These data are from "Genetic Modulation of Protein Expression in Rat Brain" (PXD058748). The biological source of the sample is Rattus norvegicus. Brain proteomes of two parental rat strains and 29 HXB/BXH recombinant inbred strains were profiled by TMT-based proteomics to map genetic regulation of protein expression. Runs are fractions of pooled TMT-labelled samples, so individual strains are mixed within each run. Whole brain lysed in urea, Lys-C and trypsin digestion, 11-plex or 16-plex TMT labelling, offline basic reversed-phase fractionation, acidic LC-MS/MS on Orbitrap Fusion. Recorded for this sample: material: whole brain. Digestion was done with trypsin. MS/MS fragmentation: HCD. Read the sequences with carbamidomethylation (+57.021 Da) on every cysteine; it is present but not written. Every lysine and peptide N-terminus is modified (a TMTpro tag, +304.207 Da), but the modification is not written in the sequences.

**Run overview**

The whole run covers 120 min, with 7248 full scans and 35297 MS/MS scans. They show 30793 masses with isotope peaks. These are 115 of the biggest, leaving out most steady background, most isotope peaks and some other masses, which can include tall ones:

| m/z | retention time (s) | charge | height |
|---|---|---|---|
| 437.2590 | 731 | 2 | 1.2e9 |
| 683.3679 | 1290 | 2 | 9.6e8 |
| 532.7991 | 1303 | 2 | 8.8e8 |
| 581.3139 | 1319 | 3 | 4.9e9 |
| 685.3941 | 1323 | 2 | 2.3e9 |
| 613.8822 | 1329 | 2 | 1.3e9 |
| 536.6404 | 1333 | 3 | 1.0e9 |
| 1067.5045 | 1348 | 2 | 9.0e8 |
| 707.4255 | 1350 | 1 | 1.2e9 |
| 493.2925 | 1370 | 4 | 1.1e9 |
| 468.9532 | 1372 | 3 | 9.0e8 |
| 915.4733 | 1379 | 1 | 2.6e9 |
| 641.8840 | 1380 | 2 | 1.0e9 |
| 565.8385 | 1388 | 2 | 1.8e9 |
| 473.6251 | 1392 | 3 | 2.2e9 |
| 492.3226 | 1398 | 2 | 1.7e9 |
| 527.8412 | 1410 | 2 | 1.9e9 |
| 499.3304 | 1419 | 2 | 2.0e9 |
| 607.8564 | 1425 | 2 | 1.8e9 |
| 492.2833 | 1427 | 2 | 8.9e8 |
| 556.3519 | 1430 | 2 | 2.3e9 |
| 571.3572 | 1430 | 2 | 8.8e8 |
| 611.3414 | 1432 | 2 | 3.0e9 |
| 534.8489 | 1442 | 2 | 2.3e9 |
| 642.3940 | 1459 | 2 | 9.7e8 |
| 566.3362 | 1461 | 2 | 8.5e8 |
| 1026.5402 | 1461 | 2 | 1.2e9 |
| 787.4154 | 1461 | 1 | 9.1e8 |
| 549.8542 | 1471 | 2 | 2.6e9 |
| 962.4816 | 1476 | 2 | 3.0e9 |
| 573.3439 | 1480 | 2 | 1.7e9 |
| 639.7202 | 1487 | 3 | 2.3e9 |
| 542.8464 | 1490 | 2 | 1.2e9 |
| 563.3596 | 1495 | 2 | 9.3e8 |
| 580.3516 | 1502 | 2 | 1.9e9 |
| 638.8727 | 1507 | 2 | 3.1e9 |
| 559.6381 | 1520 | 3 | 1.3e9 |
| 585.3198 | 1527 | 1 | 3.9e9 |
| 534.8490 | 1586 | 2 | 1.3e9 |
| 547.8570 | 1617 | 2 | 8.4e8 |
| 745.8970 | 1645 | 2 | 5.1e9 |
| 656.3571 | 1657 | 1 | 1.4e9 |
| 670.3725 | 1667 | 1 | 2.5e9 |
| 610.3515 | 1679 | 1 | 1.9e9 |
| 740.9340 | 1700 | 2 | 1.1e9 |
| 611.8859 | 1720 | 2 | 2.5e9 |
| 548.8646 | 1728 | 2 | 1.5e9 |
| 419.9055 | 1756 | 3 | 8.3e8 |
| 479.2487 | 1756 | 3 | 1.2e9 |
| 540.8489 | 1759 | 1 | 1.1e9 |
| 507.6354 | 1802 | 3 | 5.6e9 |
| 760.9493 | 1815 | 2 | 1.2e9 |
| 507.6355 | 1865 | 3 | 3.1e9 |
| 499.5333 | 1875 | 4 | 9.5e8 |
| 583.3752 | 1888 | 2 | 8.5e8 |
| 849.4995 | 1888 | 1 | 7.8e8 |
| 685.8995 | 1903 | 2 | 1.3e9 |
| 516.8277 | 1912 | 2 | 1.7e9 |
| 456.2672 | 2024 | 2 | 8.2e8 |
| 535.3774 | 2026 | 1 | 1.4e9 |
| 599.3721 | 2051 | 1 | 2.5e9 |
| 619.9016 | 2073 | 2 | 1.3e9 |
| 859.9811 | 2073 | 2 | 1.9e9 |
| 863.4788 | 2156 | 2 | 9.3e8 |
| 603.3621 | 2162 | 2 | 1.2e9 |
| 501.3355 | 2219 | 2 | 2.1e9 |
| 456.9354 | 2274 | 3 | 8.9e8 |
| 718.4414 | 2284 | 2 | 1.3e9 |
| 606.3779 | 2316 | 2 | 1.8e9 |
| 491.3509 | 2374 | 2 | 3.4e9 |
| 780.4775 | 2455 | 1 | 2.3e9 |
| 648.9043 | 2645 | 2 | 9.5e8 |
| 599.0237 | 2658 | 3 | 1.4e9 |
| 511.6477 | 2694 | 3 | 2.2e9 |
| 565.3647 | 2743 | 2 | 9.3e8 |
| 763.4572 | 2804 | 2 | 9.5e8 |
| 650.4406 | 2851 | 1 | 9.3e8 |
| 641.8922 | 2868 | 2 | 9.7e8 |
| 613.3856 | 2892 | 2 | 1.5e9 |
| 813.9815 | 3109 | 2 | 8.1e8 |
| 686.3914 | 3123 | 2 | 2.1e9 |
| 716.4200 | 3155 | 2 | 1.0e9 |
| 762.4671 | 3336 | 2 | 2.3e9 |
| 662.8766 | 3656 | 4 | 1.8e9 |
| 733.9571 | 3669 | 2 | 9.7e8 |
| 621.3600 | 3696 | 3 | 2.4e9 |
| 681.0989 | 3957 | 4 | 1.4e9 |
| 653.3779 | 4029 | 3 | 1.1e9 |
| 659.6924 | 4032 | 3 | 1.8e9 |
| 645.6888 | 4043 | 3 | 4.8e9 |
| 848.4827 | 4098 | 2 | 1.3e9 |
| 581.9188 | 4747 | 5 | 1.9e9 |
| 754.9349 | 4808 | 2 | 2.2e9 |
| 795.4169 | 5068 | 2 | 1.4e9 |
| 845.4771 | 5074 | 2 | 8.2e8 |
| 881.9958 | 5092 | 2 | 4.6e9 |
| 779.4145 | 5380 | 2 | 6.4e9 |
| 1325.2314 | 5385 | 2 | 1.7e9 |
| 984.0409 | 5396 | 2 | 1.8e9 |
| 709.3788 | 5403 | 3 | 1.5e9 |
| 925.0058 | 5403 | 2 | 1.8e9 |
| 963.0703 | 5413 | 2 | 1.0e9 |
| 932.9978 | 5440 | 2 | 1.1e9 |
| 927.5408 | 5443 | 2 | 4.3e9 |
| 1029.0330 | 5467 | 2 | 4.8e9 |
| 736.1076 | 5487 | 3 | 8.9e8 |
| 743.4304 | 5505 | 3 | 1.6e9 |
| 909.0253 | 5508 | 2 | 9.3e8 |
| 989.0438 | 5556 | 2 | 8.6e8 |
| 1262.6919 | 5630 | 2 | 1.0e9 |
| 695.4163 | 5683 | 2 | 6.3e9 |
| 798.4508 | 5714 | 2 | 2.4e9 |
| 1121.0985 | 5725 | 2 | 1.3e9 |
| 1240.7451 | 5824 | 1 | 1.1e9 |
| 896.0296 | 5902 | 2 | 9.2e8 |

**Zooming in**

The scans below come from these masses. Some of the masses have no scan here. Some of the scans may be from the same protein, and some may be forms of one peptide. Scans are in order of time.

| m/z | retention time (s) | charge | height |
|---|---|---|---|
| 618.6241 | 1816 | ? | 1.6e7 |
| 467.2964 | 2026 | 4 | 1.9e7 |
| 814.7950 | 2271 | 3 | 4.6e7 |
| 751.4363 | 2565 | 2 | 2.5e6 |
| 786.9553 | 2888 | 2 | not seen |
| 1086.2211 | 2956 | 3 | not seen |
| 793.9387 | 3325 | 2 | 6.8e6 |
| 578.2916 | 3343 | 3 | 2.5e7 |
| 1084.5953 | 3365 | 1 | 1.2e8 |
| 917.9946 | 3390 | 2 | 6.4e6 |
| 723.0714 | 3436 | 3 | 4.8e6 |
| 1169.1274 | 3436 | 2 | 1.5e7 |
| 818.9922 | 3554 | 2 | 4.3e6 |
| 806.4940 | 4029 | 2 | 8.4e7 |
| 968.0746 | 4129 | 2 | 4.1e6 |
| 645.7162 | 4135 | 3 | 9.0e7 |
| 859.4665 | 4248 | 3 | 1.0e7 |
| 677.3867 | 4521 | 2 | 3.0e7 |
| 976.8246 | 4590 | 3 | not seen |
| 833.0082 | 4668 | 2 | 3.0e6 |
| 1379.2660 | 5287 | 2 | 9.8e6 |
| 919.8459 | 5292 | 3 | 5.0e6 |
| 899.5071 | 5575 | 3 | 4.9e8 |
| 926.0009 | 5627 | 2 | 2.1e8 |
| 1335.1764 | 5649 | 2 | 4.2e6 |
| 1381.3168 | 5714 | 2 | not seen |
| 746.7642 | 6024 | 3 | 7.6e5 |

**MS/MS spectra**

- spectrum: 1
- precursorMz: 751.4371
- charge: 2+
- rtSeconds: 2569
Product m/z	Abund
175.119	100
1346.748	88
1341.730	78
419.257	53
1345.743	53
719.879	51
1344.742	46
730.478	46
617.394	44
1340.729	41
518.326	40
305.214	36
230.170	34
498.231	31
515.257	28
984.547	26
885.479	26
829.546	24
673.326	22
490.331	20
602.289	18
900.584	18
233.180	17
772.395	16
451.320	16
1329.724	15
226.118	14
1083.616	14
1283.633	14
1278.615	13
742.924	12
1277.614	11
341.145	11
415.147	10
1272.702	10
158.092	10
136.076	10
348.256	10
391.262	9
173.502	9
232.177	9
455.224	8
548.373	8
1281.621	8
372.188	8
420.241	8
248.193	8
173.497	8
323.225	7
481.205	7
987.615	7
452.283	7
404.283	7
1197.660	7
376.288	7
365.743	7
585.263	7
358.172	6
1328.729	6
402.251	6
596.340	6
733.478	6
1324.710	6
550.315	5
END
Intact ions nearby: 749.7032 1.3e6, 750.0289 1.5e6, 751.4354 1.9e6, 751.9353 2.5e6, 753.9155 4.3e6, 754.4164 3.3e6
Best candidate: NVVLVASPQDR
Conf.: 99%
Competing matches: none
From: Family with sequence similarity 135, member B (Fam135b, F1LZ91)
Assigned peaks: y1-NH3+ (158.092), y1+ (175.119), internal PQ (226.118), tag ion (305.214), internal PQD (341.145), a1+ (391.262), b1+ (419.257), a2+ (490.331), y4-NH3+ (498.231), y4+ (515.257), b2+ (518.326), y5-NH3+ (585.263), y5+ (602.289), b3+ (617.394), y6+ (673.326), b4+ (730.478), p-NH3++ (742.924), y7+ (772.395), b5+ (829.546), y8+ (885.479), b6+ (900.584), y9+ (984.547), b7+ (987.615), y10+ (1083.616)

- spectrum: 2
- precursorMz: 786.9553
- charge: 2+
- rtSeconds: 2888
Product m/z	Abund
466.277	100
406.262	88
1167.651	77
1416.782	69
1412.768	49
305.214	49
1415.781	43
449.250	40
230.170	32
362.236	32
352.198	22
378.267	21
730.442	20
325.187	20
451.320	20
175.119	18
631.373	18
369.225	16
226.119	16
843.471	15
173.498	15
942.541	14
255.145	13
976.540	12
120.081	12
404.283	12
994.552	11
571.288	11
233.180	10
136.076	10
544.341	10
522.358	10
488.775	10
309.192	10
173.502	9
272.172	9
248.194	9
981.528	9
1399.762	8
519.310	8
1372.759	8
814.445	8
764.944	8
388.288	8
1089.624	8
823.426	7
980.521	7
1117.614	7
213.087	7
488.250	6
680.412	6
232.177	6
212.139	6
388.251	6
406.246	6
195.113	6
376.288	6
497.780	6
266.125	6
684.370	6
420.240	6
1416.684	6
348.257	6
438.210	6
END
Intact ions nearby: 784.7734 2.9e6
Best candidate: TPQVYTIPPPR
Conf.: 99%
Competing matches: none
From: Ig gamma-2C chain C region (P20762)
Assigned peaks: immonium Y (136.076), y1+ (175.119), internal PP (195.113), internal PQ (226.119), y2-NH3+ (255.145), y2+ (272.172), tag ion (305.214), internal PQV (325.187), y3-NH3+ (352.198), y3+ (369.225), a1+ (378.267), b1+ (406.262), y4-NH3+ (449.250), y4+ (466.277), internal PQVY (488.250), b3+ (631.373), y6+ (680.412), b4+ (730.442), y7+ (843.471), y8+ (942.541), b6-H2O+ (976.540), b6+ (994.552), b7-H2O+ (1089.624), y10+ (1167.651)

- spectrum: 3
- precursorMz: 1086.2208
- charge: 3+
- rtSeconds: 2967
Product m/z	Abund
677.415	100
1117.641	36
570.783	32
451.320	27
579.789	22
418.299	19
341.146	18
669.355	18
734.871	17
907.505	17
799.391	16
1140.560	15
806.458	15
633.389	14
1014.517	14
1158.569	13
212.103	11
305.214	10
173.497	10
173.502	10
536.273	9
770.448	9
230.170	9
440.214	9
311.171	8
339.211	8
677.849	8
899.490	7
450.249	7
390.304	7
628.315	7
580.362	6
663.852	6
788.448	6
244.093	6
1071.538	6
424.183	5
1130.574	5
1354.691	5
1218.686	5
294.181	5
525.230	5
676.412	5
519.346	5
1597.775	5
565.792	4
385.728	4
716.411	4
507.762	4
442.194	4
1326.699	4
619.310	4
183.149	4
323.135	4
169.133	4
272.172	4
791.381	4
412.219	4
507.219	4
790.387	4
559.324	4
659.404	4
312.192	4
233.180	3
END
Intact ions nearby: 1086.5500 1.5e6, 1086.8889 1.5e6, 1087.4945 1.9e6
Best candidate: ITNHEDGSPVNEPNETTPLTEPEK
Conf.: 99%
Competing matches: none
From: Neural cell adhesion molecule 2 (Ncam2, Q6RKB3)
Assigned peaks: internal PN (212.103), internal NE (244.093), internal TPL-H2O (294.181), tag ion (305.214), internal PVN (311.171), internal TPL (312.192), internal NEP-H2O (323.135), y3++ (339.211), internal NEP (341.146), b4++ (385.728), a1+ (390.304), b1+ (418.299), internal PVNE (440.214), internal PNET (442.194), b5++ (450.249), y1+ (451.320), b6++ (507.762), b2+ (519.346), b7++ (536.273), y7++ (559.324), b8-H2O++ (570.783), b8++ (579.789), y2+ (580.362), b9-H2O++ (619.310), b9++ (628.315), b3+ (633.389), y3-H2O+ (659.404), y3+ (677.415), b10++ (677.849), b11++ (734.871), b4+ (770.448), y4-H2O+ (788.448), b12-H2O++ (790.387), b12++ (799.391), y4+ (806.458), b5+ (899.490), y5+ (907.505), b6+ (1014.517), b7+ (1071.538), y7+ (1117.641), a8+ (1130.574), b8-H2O+ (1140.560), b8+ (1158.569), y8+ (1218.686), a10+ (1326.699), b10+ (1354.691), b12+ (1597.775)

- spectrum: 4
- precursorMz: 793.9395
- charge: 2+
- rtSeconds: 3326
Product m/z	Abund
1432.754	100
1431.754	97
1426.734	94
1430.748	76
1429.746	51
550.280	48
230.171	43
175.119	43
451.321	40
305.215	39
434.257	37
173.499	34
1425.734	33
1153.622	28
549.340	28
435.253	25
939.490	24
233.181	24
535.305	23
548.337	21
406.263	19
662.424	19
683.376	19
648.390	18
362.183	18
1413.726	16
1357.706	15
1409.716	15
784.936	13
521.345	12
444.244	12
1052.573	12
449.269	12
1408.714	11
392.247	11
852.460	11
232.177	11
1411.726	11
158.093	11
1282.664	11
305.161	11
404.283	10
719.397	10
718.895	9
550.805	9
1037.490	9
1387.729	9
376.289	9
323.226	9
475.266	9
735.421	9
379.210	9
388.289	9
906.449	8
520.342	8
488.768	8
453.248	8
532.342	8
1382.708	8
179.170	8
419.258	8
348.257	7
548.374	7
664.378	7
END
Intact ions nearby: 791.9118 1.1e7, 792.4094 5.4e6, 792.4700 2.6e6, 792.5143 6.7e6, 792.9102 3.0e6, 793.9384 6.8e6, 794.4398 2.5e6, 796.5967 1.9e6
Best candidate: ETISSTATLGFR
Conf.: 99%
Competing matches: none
From: Inositol-trisphosphate 3-kinase B (Itpkb, P42335)
Assigned peaks: y1-NH3+ (158.093), y1+ (175.119), y2-NH3+ (305.161), tag ion (305.215), y3-NH3+ (362.183), y3+ (379.210), a1+ (406.263), b1+ (434.257), y4-NH3+ (475.266), b2+ (535.305), b3+ (648.390), y6+ (664.378), b4+ (735.421), p-H2O++ (784.936), y8+ (852.460), y9+ (939.490), y10+ (1052.573), y11+ (1153.622)

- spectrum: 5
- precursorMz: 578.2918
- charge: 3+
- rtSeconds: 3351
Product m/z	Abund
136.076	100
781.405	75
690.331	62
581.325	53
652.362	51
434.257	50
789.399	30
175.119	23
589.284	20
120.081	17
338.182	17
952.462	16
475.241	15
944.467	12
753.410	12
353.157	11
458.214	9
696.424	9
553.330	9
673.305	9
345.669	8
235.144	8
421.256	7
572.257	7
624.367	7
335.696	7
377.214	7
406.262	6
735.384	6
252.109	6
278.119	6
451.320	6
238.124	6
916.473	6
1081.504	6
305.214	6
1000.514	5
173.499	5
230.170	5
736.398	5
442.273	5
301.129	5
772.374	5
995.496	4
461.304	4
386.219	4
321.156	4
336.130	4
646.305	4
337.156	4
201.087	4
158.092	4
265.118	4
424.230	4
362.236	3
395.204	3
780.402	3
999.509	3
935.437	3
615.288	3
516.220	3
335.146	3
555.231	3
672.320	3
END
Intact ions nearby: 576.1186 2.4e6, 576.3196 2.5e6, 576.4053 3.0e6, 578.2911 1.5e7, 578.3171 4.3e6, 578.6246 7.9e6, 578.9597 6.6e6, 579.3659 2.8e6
Best candidate: EFAEYVTNHYR
Conf.: 99%
Competing matches: none
From: Isoform 5 of Ras/Rap GTPase-activating protein SynGAP (Syngap1, Q9QUH6-5) (or a close relative)
Assigned peaks: immonium F (120.081), immonium Y (136.076), y1-NH3+ (158.092), y1+ (175.119), internal AE (201.087), y3++ (238.124), internal NH (252.109), internal HY (301.129), tag ion (305.214), y2-NH3+ (321.156), internal TNH-H2O (335.146), y5-NH3++ (337.156), y2+ (338.182), y5++ (345.669), internal TNH (353.157), y6++ (395.204), a1+ (406.262), b1+ (434.257), y3-NH3+ (458.214), y3+ (475.241), internal TNHY (516.220), a2+ (553.330), y4-NH3+ (572.257), b2+ (581.325), y4+ (589.284), a3+ (624.367), b3+ (652.362), y5-H2O+ (672.320), y5-NH3+ (673.305), y5+ (690.331), a4+ (753.410), y6-NH3+ (772.374), b4+ (781.405), y6+ (789.399), a5+ (916.473), y7-NH3+ (935.437), b5+ (944.467), y7+ (952.462), y8+ (1081.504)

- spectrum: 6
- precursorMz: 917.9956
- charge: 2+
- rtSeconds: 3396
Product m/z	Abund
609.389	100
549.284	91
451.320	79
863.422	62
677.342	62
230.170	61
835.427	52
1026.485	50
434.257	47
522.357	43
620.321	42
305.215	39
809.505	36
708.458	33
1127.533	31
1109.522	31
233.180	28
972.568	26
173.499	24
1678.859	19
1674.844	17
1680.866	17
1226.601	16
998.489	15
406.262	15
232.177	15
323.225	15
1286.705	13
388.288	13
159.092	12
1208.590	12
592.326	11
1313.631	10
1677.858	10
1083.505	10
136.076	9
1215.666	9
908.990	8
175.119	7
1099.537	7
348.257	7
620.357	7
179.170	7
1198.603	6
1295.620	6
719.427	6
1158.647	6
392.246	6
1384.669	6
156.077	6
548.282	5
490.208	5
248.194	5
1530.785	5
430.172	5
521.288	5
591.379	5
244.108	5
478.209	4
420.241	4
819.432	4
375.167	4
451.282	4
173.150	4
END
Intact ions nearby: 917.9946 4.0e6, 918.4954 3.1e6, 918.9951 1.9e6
Best candidate: EDAGWYTVSAK
Conf.: 99%
Competing matches: none
From: Palladin (Palld, P0C5E3)
Assigned peaks: immonium Y (136.076), immonium W (159.092), internal GW (244.108), tag ion (305.215), a1+ (406.262), internal DAGW (430.172), b1+ (434.257), y1+ (451.320), internal AGWY (478.209), a2+ (521.288), y2+ (522.357), b2+ (549.284), y3-H2O+ (591.379), a3+ (592.326), y3+ (609.389), b3+ (620.321), b4+ (677.342), y4+ (708.458), y5+ (809.505), a5+ (835.427), b5+ (863.422), p-H2O++ (908.990), y6+ (972.568), a6+ (998.489), b6+ (1026.485), a7+ (1099.537), b7-H2O+ (1109.522), b7+ (1127.533), y7+ (1158.647), a8+ (1198.603), b8-H2O+ (1208.590), y8+ (1215.666), b8+ (1226.601), y9+ (1286.705), b9-H2O+ (1295.620), b9+ (1313.631), b10+ (1384.669)

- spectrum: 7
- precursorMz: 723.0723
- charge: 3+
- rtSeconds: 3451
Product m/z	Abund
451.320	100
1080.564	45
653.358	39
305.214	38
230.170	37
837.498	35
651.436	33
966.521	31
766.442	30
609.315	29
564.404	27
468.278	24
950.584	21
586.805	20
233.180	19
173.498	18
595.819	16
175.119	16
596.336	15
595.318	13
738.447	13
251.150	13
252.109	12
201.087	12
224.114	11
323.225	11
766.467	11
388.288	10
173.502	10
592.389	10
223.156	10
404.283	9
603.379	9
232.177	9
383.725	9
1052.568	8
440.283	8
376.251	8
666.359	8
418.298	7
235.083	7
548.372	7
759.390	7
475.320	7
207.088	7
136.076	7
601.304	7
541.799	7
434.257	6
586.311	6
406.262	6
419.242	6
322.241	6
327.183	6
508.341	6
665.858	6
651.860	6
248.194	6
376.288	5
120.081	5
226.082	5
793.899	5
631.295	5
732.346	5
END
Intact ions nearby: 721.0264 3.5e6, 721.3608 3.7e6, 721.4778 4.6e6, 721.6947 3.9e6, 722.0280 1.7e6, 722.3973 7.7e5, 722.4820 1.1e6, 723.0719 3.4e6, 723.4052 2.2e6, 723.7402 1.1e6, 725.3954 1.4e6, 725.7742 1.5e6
Best candidate: YQGIAENHLADSIK
Conf.: 99%
Competing matches: none
From: Ras-related protein Rab-7b (Rab7b, A6IC28)
Assigned peaks: immonium Y (136.076), internal AE (201.087), internal HL-CO (223.156), internal NH-CO (224.114), internal HL (251.150), internal NH (252.109), tag ion (305.214), a1+ (440.283), y1+ (451.320), b1+ (468.278), y2+ (564.404), b2+ (596.336), b8++ (609.315), y3+ (651.436), b3+ (653.358), b9++ (665.858), b9++ M+1 (666.359), a4+ (738.447), b4+ (766.442), y4+ (766.467), b12-NH3++ (793.899), y5+ (837.498), y6+ (950.584), b6+ (966.521), a7+ (1052.568), b7+ (1080.564)

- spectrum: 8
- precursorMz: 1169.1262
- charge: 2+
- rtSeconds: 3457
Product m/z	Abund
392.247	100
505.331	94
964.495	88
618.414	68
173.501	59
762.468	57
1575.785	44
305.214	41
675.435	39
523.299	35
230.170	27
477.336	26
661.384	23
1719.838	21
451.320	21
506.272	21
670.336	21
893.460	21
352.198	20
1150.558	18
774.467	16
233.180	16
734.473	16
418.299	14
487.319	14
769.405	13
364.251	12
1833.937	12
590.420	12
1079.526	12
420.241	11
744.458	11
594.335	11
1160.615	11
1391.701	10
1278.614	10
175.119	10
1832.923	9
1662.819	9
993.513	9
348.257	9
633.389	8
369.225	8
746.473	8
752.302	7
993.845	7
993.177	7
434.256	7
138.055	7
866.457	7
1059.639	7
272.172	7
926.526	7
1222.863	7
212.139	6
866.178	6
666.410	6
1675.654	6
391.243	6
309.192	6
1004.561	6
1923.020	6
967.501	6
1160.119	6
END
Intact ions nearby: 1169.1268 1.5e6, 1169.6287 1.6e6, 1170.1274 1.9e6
Best candidate: SIIGSPSLQADAGGGGAAPGPPR
Conf.: 99%
Competing matches: none
From: Isoform 5 of Ras/Rap GTPase-activating protein SynGAP (Syngap1, Q9QUH6-5) (or a close relative)
Assigned peaks: y1+ (175.119), y2+ (272.172), tag ion (305.214), y3-NH3+ (352.198), a1+ (364.251), y3+ (369.225), b1+ (392.247), a2+ (477.336), b2-H2O+ (487.319), b2+ (505.331), y5-NH3+ (506.272), y5+ (523.299), a3+ (590.420), y6+ (594.335), b3+ (618.414), b4+ (675.435), a5+ (734.473), b5-H2O+ (744.458), b5+ (762.468), y11+ (893.460), y12+ (964.495), b8+ (1059.639), y13+ (1079.526), y14+ (1150.558), p-H2O++ (1160.119), p-NH3++ (1160.615), y15+ (1278.614), y16+ (1391.701), y18+ (1575.785), y19+ (1662.819), y20+ (1719.838), y21+ (1832.923), y21+ M+1 (1833.937)

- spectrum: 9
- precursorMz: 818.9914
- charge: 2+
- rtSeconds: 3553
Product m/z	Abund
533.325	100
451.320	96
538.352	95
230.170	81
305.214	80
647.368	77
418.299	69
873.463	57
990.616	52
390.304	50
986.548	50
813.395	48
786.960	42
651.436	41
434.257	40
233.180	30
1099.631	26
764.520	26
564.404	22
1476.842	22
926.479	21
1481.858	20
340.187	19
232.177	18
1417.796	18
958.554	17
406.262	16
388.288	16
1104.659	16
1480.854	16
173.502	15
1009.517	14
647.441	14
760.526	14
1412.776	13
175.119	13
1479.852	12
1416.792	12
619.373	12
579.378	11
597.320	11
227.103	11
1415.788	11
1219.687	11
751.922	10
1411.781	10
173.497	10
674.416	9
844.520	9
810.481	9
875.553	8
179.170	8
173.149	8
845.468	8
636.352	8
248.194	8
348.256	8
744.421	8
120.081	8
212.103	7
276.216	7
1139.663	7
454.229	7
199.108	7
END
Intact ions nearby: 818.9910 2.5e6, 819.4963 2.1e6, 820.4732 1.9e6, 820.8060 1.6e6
Best candidate: IDNPELISK
Conf.: 99%
Competing matches: none
From: Endoplasmic reticulum membrane adapter protein XK (Xk, Q5GH61)
Assigned peaks: internal PE-CO (199.108), internal NP (212.103), internal PE (227.103), tag ion (305.214), internal PEL (340.187), a1+ (390.304), b1+ (418.299), y1+ (451.320), internal NPEL (454.229), b2+ (533.325), y2+ (538.352), a3+ (619.373), b3+ (647.368), y3+ (651.436), b4+ (744.421), y4+ (764.520), p-NH3++ (810.481), a5+ (845.468), b5+ (873.463), y5-H2O+ (875.553), a6+ (958.554), b6+ (986.548), y6+ (990.616), b7+ (1099.631), y7+ (1104.659), y8+ (1219.687)

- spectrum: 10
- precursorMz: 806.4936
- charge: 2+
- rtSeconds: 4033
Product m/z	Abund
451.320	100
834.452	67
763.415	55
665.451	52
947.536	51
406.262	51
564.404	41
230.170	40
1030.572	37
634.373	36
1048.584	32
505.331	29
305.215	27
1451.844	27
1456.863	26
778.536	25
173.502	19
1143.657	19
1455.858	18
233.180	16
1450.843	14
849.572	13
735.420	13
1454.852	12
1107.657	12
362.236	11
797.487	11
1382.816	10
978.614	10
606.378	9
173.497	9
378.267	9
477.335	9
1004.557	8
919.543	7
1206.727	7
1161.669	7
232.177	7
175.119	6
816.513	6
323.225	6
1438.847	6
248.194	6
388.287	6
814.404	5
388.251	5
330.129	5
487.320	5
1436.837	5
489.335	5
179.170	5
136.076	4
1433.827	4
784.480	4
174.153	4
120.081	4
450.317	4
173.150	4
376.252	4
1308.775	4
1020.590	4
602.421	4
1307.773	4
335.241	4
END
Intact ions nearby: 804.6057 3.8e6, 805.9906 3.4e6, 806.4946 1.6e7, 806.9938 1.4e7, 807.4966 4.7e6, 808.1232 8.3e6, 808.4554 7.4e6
Best candidate: TVEEALTIK
Conf.: 99%
Competing matches: none
From: Iron-sulfur cluster assembly enzyme ISCU (Iscu, F6T7V8)
Assigned peaks: tag ion (305.215), internal EEA (330.129), a1+ (378.267), b1+ (406.262), y1+ (451.320), a2+ (477.335), b2-H2O+ (487.320), b2+ (505.331), y2+ (564.404), a3+ (606.378), b3+ (634.373), y3+ (665.451), a4+ (735.420), b4+ (763.415), y4+ (778.536), p-H2O++ (797.487), b5+ (834.452), y5+ (849.572), a6+ (919.543), b6+ (947.536), y6+ (978.614), a7+ (1020.590), b7-H2O+ (1030.572), b7+ (1048.584), y7+ (1107.657), b8-H2O+ (1143.657), b8+ (1161.669), y8+ (1206.727)

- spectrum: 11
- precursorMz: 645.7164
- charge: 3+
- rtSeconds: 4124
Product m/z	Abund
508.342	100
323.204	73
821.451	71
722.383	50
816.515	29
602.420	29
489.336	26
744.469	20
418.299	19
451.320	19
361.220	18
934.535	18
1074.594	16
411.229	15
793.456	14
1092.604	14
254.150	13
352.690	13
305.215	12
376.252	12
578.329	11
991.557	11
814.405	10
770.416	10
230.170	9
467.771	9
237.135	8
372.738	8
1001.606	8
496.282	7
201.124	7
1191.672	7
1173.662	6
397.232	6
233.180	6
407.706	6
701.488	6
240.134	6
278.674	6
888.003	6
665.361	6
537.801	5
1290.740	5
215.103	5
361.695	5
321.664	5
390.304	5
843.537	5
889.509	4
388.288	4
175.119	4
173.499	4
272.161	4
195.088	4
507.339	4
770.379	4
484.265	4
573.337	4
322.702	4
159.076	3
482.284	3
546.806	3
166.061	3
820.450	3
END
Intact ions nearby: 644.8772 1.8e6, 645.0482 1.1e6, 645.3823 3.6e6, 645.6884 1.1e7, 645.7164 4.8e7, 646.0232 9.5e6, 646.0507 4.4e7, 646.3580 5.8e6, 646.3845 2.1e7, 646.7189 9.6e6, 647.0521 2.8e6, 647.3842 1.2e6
Best candidate: LCSGVLGTVVHGK
Conf.: 99%
Competing matches: none
From: Mitochondrial carrier 2 (Mtch2, A0A8I6AK45)
Assigned peaks: internal GT (159.076), internal HG (195.088), internal TV (201.124), internal VH (237.135), internal LGT-H2O (254.150), internal LGT (272.161), tag ion (305.215), y3++ (323.204), y4++ (372.738), a1+ (390.304), b1+ (418.299), y1+ (451.320), y2+ (508.342), b2+ (578.329), b3+ (665.361), b4+ (722.383), y4+ (744.469), a5+ (793.456), b5+ (821.451), y5+ (843.537), b6+ (934.535), b7+ (991.557), y7+ (1001.606), b8-H2O+ (1074.594), b8+ (1092.604), b9-H2O+ (1173.662), b9+ (1191.672), b10+ (1290.740)

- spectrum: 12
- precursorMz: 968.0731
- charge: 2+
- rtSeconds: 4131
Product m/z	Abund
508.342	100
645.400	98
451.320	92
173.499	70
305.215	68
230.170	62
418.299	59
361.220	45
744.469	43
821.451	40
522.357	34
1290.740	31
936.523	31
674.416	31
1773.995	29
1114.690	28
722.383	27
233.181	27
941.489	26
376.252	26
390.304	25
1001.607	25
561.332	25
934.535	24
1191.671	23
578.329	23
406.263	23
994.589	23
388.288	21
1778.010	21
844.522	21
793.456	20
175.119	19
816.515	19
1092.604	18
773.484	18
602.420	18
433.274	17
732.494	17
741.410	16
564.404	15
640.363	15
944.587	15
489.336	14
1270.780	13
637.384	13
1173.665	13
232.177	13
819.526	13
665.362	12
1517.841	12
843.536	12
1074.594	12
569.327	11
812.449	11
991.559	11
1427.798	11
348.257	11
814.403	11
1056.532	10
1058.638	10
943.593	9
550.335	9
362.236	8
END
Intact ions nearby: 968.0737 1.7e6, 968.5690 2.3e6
The same neutral mass as scan 11, at another charge and at about the same time. Shared peaks include scan 11's b8+, b9+, b10+, y1+, y2+, y4+, y5+ and y7+.
Best candidate: LCSGVLGTVVHGK
Conf.: 99%
Competing matches: none
From: Mitochondrial carrier 2 (Mtch2, A0A8I6AK45)
Assigned peaks: tag ion (305.215), a1+ (390.304), b1+ (418.299), y1+ (451.320), y2+ (508.342), a2+ (550.335), b2+ (578.329), y3+ (645.400), b3+ (665.362), b4+ (722.383), y4+ (744.469), a5+ (793.456), b5+ (821.451), y5+ (843.536), b6+ (934.535), y6+ (944.587), b7+ (991.559), y7+ (1001.607), b8-H2O+ (1074.594), b8+ (1092.604), y8+ (1114.690), b9-H2O+ (1173.665), b9+ (1191.671), y10+ (1270.780), b10+ (1290.740), b11+ (1427.798), y12+ (1517.841)

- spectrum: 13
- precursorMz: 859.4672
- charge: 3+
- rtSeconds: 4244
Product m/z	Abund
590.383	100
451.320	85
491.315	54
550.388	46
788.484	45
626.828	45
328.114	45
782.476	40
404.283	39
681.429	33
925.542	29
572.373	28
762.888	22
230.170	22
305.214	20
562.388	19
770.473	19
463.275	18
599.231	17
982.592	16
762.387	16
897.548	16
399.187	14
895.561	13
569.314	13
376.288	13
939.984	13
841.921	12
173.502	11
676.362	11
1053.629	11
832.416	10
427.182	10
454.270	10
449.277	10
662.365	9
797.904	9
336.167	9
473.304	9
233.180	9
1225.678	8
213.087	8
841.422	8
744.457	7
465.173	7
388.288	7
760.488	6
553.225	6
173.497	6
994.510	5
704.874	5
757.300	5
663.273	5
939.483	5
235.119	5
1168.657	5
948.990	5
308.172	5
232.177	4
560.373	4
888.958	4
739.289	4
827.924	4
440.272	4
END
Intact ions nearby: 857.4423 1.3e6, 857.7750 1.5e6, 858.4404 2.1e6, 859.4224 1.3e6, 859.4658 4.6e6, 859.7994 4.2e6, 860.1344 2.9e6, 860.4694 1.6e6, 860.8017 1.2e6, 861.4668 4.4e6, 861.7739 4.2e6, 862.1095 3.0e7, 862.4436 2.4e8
Best candidate: VSVPTHPDDVGDASLTMVK
Conf.: 99%
Competing matches: none
From: Versican core protein (Vcan, D3Z9N6)
Assigned peaks: internal PD (213.087), internal HP (235.119), tag ion (305.214), internal PDD (328.114), internal PTH (336.167), a1+ (376.288), b1+ (404.283), internal PDDV (427.182), y1+ (451.320), b6-H2O++ (454.270), b6++ (463.275), internal HPDD (465.173), b2-H2O+ (473.304), b2+ (491.315), y2+ (550.388), a3+ (562.388), b8++ (569.314), b3-H2O+ (572.373), b3+ (590.383), internal PDDVGD (599.231), b9++ (626.828), internal PTHPDD (663.273), b10++ (676.362), y3+ (681.429), b11++ (704.874), a5+ (760.488), b12++ (762.387), b12++ M+1 (762.888), b5-H2O+ (770.473), y4+ (782.476), b5+ (788.484), b13++ (797.904), b14-H2O++ (832.416), b14++ (841.422), b14++ M+1 (841.921), b15-H2O++ (888.958), y5+ (895.561), a6+ (897.548), b6+ (925.542), b16-H2O++ (939.483), y6+ (982.592), y7+ (1053.629), y8+ (1168.657), y9+ (1225.678)

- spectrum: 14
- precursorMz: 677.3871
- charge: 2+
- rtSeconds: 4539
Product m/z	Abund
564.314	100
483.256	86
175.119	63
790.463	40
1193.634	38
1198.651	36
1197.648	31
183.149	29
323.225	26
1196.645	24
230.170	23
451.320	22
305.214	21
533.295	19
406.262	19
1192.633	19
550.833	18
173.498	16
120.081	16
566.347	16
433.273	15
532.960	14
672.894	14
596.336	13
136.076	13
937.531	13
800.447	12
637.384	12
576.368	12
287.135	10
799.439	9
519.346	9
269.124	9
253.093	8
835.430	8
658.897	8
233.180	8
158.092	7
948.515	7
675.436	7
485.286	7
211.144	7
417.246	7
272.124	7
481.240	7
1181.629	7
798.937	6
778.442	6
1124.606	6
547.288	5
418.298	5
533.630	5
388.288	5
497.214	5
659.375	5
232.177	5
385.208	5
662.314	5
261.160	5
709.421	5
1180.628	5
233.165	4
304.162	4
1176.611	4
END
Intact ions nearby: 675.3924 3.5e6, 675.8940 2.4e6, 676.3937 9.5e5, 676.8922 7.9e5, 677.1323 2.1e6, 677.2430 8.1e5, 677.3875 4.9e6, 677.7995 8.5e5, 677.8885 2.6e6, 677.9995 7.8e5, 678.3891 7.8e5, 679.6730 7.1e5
Best candidate: TIGVDFLER
Conf.: 99%
Competing matches: none
From: Ras-related protein Rab-23 (Rab23, D3ZRM5)
Assigned peaks: immonium F (120.081), y1-NH3+ (158.092), y1+ (175.119), internal GVD (272.124), y2-NH3+ (287.135), y2+ (304.162), tag ion (305.214), internal IGVD (385.208), b1+ (406.262), y3+ (417.246), b2+ (519.346), y4-NH3+ (547.288), y4+ (564.314), b3+ (576.368), y5-NH3+ (662.314), b4+ (675.436), b5+ (790.463), y7+ (835.430), b6+ (937.531), y8+ (948.515)

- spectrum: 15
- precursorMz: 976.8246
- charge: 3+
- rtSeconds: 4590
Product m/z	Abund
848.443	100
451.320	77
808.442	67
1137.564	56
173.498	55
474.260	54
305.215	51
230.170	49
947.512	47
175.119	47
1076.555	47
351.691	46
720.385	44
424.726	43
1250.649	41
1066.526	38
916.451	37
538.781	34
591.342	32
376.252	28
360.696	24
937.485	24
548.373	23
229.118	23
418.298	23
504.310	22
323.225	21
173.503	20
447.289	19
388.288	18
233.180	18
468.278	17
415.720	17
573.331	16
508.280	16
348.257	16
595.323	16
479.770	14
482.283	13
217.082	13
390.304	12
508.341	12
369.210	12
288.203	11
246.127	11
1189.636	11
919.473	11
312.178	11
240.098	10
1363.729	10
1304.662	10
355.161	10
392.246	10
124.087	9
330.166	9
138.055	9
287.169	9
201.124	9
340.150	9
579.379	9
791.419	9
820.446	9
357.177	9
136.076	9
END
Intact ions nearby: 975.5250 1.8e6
Best candidate: AAGSEQVELDTCLLAEEPTQGLHR
Conf.: 99%
Competing matches: none
From: Basement membrane-specific heparan sulfate proteoglycan core protein (Lama1, D4A409)
Assigned peaks: y1+ (175.119), internal VE-CO (201.124), internal SE (217.082), internal VE (229.118), tag ion (305.215), y2+ (312.178), internal LDT (330.166), a1+ (348.257), internal EQV (357.177), b1+ (376.252), b2+ (447.289), y4+ (482.283), b3+ (504.310), b4-H2O+ (573.331), b4+ (591.342), b5+ (720.385), y7-NH3+ (791.419), y7+ (808.442), a6+ (820.446), b6+ (848.443), y8-H2O+ (919.473), y8+ (937.485), b7+ (947.512), y9+ (1066.526), b8+ (1076.555), y10+ (1137.564), b9+ (1189.636), y11+ (1250.649), b10+ (1304.662), y12+ (1363.729)

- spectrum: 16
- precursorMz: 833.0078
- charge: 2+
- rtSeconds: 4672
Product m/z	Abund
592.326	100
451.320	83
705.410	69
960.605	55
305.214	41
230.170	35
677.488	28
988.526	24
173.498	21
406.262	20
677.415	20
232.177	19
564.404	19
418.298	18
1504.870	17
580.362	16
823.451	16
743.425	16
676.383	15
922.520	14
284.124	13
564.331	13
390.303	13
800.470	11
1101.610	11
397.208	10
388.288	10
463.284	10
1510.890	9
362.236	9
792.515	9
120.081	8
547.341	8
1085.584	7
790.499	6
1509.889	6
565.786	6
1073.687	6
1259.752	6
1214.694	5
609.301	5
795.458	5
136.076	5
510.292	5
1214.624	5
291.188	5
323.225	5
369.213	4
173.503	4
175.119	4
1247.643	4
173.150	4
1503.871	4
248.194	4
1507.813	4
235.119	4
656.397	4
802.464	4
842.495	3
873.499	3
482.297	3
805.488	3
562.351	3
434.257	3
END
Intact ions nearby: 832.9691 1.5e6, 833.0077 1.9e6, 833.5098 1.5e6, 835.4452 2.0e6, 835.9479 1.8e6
Best candidate: TGEIPADLLK
Conf.: 99%
Competing matches: none
From: Erythrocyte membrane protein band 4.1-like 3 (Epb41l3, A0A8I6AAL7)
Assigned peaks: internal PAD (284.124), tag ion (305.214), internal GEIP (397.208), b1+ (406.262), y1+ (451.320), b2+ (463.284), internal PADLL (510.292), a3+ (564.331), y2+ (564.404), b3+ (592.326), a4+ (677.415), y3+ (677.488), b4+ (705.410), y4+ (792.515), b5+ (802.464), b6+ (873.499), y6+ (960.605), b7+ (988.526), y7+ (1073.687), b8+ (1101.610), b9+ (1214.694), y9+ (1259.752)

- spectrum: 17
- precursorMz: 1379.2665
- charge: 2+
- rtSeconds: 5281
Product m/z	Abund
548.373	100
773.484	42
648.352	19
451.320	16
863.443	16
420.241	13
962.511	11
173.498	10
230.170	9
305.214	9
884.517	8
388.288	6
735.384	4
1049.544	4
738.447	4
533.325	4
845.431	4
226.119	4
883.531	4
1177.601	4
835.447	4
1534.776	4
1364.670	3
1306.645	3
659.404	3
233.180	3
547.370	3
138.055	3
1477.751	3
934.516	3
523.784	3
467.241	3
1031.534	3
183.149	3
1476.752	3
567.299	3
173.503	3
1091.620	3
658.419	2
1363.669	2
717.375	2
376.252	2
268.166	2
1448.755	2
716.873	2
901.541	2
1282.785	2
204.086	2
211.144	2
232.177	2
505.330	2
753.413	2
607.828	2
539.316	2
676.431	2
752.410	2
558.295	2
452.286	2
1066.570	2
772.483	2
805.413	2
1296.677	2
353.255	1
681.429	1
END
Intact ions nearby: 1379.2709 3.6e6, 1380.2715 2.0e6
Best candidate: DLDSQVSQEGLGPLLQPQPK
Conf.: 99%
Competing matches: none
From: HCLS1-associated protein X-1 (Hax1, Q7TSE9)
Assigned peaks: internal PL-CO (183.149), internal PL (211.144), internal QP (226.119), internal LGP (268.166), tag ion (305.214), b1+ (420.241), y1+ (451.320), internal PLLQ (452.286), a2+ (505.330), b2+ (533.325), y2+ (548.373), b3+ (648.352), y3-H2O+ (658.419), y3-NH3+ (659.404), y3+ (676.431), b4-H2O+ (717.375), b4+ (735.384), y4+ (773.484), a5+ (835.447), b5-H2O+ (845.431), b5+ (863.443), y5-NH3+ (884.517), y5+ (901.541), a6+ (934.516), b6+ (962.511), b7-H2O+ (1031.534), b7+ (1049.544), b8+ (1177.601), b9+ (1306.645), b10+ (1363.669), b10+ M+1 (1364.670), a11+ (1448.755), b11+ (1476.752), b11+ M+1 (1477.751)

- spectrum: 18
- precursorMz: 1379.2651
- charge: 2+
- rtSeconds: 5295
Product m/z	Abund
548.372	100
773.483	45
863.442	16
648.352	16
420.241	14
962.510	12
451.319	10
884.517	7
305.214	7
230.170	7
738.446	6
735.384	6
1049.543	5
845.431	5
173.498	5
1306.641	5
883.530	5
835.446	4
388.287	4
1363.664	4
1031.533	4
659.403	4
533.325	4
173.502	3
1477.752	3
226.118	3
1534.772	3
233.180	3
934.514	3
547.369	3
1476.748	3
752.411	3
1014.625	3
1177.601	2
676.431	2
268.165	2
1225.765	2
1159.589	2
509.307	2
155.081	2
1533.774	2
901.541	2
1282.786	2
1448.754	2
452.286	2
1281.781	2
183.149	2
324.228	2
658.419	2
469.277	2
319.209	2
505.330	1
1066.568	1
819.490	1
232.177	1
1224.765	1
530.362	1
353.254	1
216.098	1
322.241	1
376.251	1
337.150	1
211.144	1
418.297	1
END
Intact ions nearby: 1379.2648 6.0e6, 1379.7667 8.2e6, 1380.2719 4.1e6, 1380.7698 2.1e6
Same precursor as scan 17 and at about the same time. The peaks in common include scan 17's b9+, b10+, b11+, y1+, y2+, y3+, y4+ and y5+.
Best candidate: DLDSQVSQEGLGPLLQPQPK
Conf.: 99%
Competing matches: none
From: HCLS1-associated protein X-1 (Hax1, Q7TSE9)
Assigned peaks: internal GP (155.081), internal PL-CO (183.149), internal PL (211.144), internal SQ (216.098), internal QP (226.118), internal LGP (268.165), tag ion (305.214), internal PLL (324.228), b1+ (420.241), y1+ (451.319), internal PLLQ (452.286), a2+ (505.330), y2-H2O+ (530.362), b2+ (533.325), y2+ (548.372), b3+ (648.352), y3-H2O+ (658.419), y3-NH3+ (659.403), y3+ (676.431), b4+ (735.384), y4+ (773.483), a5+ (835.446), b5-H2O+ (845.431), b5+ (863.442), y5-NH3+ (884.517), y5+ (901.541), a6+ (934.514), b6+ (962.510), y6+ (1014.625), b7-H2O+ (1031.533), b7+ (1049.543), b8-H2O+ (1159.589), b8+ (1177.601), y8+ (1224.765), y9+ (1281.781), y9+ M+1 (1282.786), b9+ (1306.641), b10+ (1363.664), a11+ (1448.754), b11+ (1476.748), b11+ M+1 (1477.752), b12+ (1533.774), b12+ M+1 (1534.772)

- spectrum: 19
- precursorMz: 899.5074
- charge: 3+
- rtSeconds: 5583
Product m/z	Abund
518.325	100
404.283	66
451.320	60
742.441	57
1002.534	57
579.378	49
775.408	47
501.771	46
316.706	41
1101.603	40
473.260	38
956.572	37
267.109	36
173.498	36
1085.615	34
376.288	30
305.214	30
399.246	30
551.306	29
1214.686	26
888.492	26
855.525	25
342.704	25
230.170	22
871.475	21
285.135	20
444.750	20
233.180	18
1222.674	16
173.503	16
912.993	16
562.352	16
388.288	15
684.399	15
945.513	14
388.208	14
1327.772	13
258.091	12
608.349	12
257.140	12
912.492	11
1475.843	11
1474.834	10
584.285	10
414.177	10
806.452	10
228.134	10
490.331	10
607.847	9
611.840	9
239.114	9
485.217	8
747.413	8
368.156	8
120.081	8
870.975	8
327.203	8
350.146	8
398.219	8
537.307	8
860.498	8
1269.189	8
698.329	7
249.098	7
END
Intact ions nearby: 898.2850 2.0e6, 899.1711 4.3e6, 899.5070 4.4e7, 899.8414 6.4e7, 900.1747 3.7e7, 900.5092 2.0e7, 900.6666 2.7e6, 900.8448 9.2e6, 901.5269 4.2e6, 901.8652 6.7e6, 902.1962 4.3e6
Best candidate: VNPCIGGVILFHETLYQK
Conf.: 99%
Competing matches: none
From: Fructose-bisphosphate aldolase A (Aldoa, P05065)
Assigned peaks: immonium F (120.081), internal IGG (228.134), internal HE-CO (239.114), internal HE-H2O (249.098), internal FH-CO (257.140), internal PC (258.091), internal HE (267.109), internal FH (285.135), tag ion (305.214), internal IGGV (327.203), internal HET-H2O (350.146), internal HET (368.156), a1+ (376.288), internal LFH (398.219), b1+ (404.283), internal FHE (414.177), y1+ (451.320), internal NPCI (485.217), a2+ (490.331), b2+ (518.325), y2-NH3+ (562.352), y2+ (579.378), internal PCIGGV (584.285), y7++ (611.840), y3+ (742.441), a4+ (747.413), b4+ (775.408), b12++ (806.452), y4+ (855.525), a5+ (860.498), b13++ (870.975), b5+ (888.492), b14-H2O++ (912.492), b14-H2O++ M+1 (912.993), b6+ (945.513), y5+ (956.572), b7+ (1002.534), y6+ (1085.615), b8+ (1101.603), b9+ (1214.686), y7+ (1222.674), b10+ (1327.772), b11+ (1474.834), b11+ M+1 (1475.843)

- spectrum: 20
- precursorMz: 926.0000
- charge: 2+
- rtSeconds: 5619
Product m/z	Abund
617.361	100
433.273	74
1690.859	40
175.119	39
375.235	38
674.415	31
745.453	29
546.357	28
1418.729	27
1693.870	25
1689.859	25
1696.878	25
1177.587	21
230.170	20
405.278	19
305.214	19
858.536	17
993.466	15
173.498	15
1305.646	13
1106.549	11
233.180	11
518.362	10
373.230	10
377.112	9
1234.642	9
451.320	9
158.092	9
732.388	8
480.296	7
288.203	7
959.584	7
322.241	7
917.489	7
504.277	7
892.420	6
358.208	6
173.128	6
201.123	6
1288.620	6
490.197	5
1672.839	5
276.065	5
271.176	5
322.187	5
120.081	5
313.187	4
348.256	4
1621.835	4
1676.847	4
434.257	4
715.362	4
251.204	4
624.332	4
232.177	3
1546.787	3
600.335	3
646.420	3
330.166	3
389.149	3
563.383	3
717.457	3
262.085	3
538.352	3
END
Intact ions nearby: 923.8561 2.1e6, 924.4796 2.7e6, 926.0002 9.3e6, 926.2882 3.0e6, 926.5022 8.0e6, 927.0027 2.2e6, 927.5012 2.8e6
Best candidate: QLQALTCDLESLR
Conf.: 99%
Competing matches: none
From: Glial fibrillary acidic protein (Gfap, P47819)
Assigned peaks: y1-NH3+ (158.092), internal SL-CO (173.128), y1+ (175.119), internal SL (201.123), internal TC (262.085), y2-NH3+ (271.176), internal CD (276.065), y2+ (288.203), tag ion (305.214), internal LQA (313.187), internal LES (330.166), y3-NH3+ (358.208), y3+ (375.235), internal TCD (377.112), internal CDL (389.149), a1+ (405.278), b1+ (433.273), internal LTCD (490.197), y4+ (504.277), a2+ (518.362), b2+ (546.357), y5-NH3+ (600.335), y5+ (617.361), a3+ (646.420), b3+ (674.415), y6-NH3+ (715.362), a4+ (717.457), y6+ (732.388), b4+ (745.453), b5+ (858.536), y7+ (892.420), p-NH3++ (917.489), b6+ (959.584), y8+ (993.466), y9+ (1106.549), y10+ (1177.587), b8+ (1234.642), y11-NH3+ (1288.620), y11+ (1305.646), y12+ (1418.729), b11-NH3+ (1546.787)

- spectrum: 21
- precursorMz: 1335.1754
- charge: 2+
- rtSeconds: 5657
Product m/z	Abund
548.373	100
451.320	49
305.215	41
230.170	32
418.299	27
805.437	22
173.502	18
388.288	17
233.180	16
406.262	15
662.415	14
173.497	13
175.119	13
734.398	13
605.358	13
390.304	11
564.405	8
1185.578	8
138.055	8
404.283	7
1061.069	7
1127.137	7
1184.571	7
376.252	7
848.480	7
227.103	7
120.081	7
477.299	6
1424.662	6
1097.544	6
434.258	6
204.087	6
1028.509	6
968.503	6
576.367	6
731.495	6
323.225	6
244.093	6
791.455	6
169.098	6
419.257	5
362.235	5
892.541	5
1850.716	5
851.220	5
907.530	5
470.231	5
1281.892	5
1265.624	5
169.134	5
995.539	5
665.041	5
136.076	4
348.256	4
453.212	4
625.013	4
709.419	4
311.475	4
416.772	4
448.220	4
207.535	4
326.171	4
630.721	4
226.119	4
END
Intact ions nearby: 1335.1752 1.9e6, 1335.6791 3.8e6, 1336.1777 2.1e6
Best candidate: TAQEAYESVVEYFGENPK
Conf.: 90%
Competing matches: none
From: Formin-like 1 (Fmnl1, A0A8I5ZYX6)
Assigned peaks: immonium F (120.081), immonium Y (136.076), internal EN (244.093), tag ion (305.215), b1+ (406.262), y1+ (451.320), b2+ (477.299), y2+ (548.373), b3+ (605.358), y3+ (662.415), b4+ (734.398), y4+ (791.455), b5+ (805.437), y5+ (848.480), b6+ (968.503), y6+ (995.539), b7+ (1097.544), b8+ (1184.571), b8+ M+1 (1185.578), b9-H2O+ (1265.624)

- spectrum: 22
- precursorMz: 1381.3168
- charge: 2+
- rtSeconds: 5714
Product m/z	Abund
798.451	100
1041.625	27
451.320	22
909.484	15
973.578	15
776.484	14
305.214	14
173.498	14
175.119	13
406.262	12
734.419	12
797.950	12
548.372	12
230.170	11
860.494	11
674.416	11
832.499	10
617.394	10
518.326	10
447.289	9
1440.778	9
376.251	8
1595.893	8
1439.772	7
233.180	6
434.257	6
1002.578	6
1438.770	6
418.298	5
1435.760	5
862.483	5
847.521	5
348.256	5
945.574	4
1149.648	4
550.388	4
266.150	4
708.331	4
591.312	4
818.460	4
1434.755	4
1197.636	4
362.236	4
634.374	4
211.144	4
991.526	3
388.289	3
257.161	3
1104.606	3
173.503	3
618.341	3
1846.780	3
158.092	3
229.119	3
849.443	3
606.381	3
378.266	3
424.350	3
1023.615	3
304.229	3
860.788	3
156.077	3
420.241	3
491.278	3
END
Best candidate: AAAVGWLPLAQQPLPPAPEVK
Conf.: 99%
Competing matches: none
From: A-type voltage-gated potassium channel KCND1 (Kcnd1, D3ZYK3)
Assigned peaks: internal PPA (266.150), tag ion (305.214), a1+ (348.256), b1+ (376.251), b2+ (447.289), y1+ (451.320), b3+ (518.326), y2+ (550.388), internal PPAPEV (591.312), b4+ (617.394), b5+ (674.416), y4+ (776.484), a6+ (832.499), y5+ (847.521), b6+ (860.494), b7+ (973.578), y7-H2O+ (1023.615), y7+ (1041.625)

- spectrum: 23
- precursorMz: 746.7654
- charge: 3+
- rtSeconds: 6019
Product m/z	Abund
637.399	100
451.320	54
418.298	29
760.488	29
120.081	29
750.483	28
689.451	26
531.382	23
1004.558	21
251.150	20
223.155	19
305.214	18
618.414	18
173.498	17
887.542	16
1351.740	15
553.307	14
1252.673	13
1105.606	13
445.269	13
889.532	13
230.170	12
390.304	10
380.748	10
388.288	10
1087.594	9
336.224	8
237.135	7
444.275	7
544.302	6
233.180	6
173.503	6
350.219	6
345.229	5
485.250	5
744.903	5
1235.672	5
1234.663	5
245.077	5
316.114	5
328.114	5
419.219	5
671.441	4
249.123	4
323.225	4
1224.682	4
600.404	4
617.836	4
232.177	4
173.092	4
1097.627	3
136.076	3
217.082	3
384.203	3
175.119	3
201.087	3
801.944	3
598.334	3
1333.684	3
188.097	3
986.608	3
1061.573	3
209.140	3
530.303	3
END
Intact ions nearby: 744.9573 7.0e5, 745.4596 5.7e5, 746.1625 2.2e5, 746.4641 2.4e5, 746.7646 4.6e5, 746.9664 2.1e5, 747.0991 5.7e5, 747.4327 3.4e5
Best candidate: LLSAAEDTFVHIWK
Conf.: 99%
Competing matches: none
From: WD repeat domain 54 (Wdr54, D3ZX63)
Assigned peaks: immonium F (120.081), internal AE-CO (173.092), internal AE (201.087), internal VH-CO (209.140), internal DT (217.082), internal HI-CO (223.155), internal VH (237.135), internal ED (245.077), internal TF (249.123), internal HI (251.150), tag ion (305.214), internal AED (316.114), internal VHI (350.219), internal FVH (384.203), a1+ (390.304), b1+ (418.298), y4++ (444.275), y1+ (451.320), internal TFVH (485.250), b2+ (531.382), b3-H2O+ (600.404), b3+ (618.414), y2+ (637.399), b4-H2O+ (671.441), b4+ (689.451), b11++ (744.903), y3+ (750.483), b5+ (760.488), y4+ (887.542), b6+ (889.532), y5+ (986.608), b7+ (1004.558), b8-H2O+ (1087.594), b8+ (1105.606), a9+ (1224.682), b9-H2O+ (1234.663), b9-H2O+ M+1 (1235.672), b9+ (1252.673), b10+ (1351.740)

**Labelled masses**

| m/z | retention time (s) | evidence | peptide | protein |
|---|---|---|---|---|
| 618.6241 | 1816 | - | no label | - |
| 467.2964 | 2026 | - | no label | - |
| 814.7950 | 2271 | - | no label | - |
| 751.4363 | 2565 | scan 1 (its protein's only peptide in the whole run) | NVVLVASPQDR | Fam135b (rests on one peptide) |
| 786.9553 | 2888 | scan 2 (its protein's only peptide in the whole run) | TPQVYTIPPPR | Ig gamma-2C chain C region (P20762) (rests on one peptide) |
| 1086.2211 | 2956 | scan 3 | ITNHEDGSPVNEPNETTPLTEPEK | Ncam2 |
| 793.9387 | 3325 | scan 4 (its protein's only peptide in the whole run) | ETISSTATLGFR | Itpkb (rests on one peptide) |
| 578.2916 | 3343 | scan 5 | EFAEYVTNHYR | Syngap1 (or a close relative) |
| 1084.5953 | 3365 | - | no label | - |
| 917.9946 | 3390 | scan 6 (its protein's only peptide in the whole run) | EDAGWYTVSAK | Palld (rests on one peptide) |
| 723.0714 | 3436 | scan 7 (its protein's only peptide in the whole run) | YQGIAENHLADSIK | Rab7b (rests on one peptide) |
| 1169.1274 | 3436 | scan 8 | SIIGSPSLQADAGGGGAAPGPPR | Syngap1 (or a close relative) |
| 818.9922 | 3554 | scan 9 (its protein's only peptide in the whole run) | IDNPELISK | Xk (rests on one peptide) |
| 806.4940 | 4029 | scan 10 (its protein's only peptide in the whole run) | TVEEALTIK | Iscu (rests on one peptide) |
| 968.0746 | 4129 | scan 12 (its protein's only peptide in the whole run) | LCSGVLGTVVHGK | Mtch2 (rests on one peptide) |
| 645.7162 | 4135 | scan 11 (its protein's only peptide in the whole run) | LCSGVLGTVVHGK | Mtch2 (rests on one peptide) |
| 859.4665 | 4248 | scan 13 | VSVPTHPDDVGDASLTMVK | Vcan |
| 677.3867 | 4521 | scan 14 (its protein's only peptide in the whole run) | TIGVDFLER | Rab23 (rests on one peptide) |
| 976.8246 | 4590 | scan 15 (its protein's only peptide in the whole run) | AAGSEQVELDTCLLAEEPTQGLHR | Lama1 (rests on one peptide) |
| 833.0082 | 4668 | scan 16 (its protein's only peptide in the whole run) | TGEIPADLLK | Epb41l3 (rests on one peptide) |
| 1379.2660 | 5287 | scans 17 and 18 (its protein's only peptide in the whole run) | DLDSQVSQEGLGPLLQPQPK | Hax1 (rests on one peptide) |
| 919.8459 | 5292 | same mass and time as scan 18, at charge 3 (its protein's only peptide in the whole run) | DLDSQVSQEGLGPLLQPQPK | Hax1 (rests on one peptide) |
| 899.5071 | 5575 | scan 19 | VNPCIGGVILFHETLYQK | Aldoa |
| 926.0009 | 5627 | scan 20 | QLQALTCDLESLR | Gfap |
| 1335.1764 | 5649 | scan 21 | TAQEAYESVVEYFGENPK | Fmnl1 |
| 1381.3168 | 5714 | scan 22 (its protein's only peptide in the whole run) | AAAVGWLPLAQQPLPPAPEVK | Kcnd1 (rests on one peptide) |
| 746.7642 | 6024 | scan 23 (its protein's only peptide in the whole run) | LLSAAEDTFVHIWK | Wdr54 (rests on one peptide) |

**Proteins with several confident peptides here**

- Scans 5 and 8: 2 peptides of Isoform 5 of Ras/Rap GTPase-activating protein SynGAP (Syngap1, Q9QUH6-5). These scans cover residues 302-312 and 1142-1164 of its 1166 residues. Each could also come from a close relative.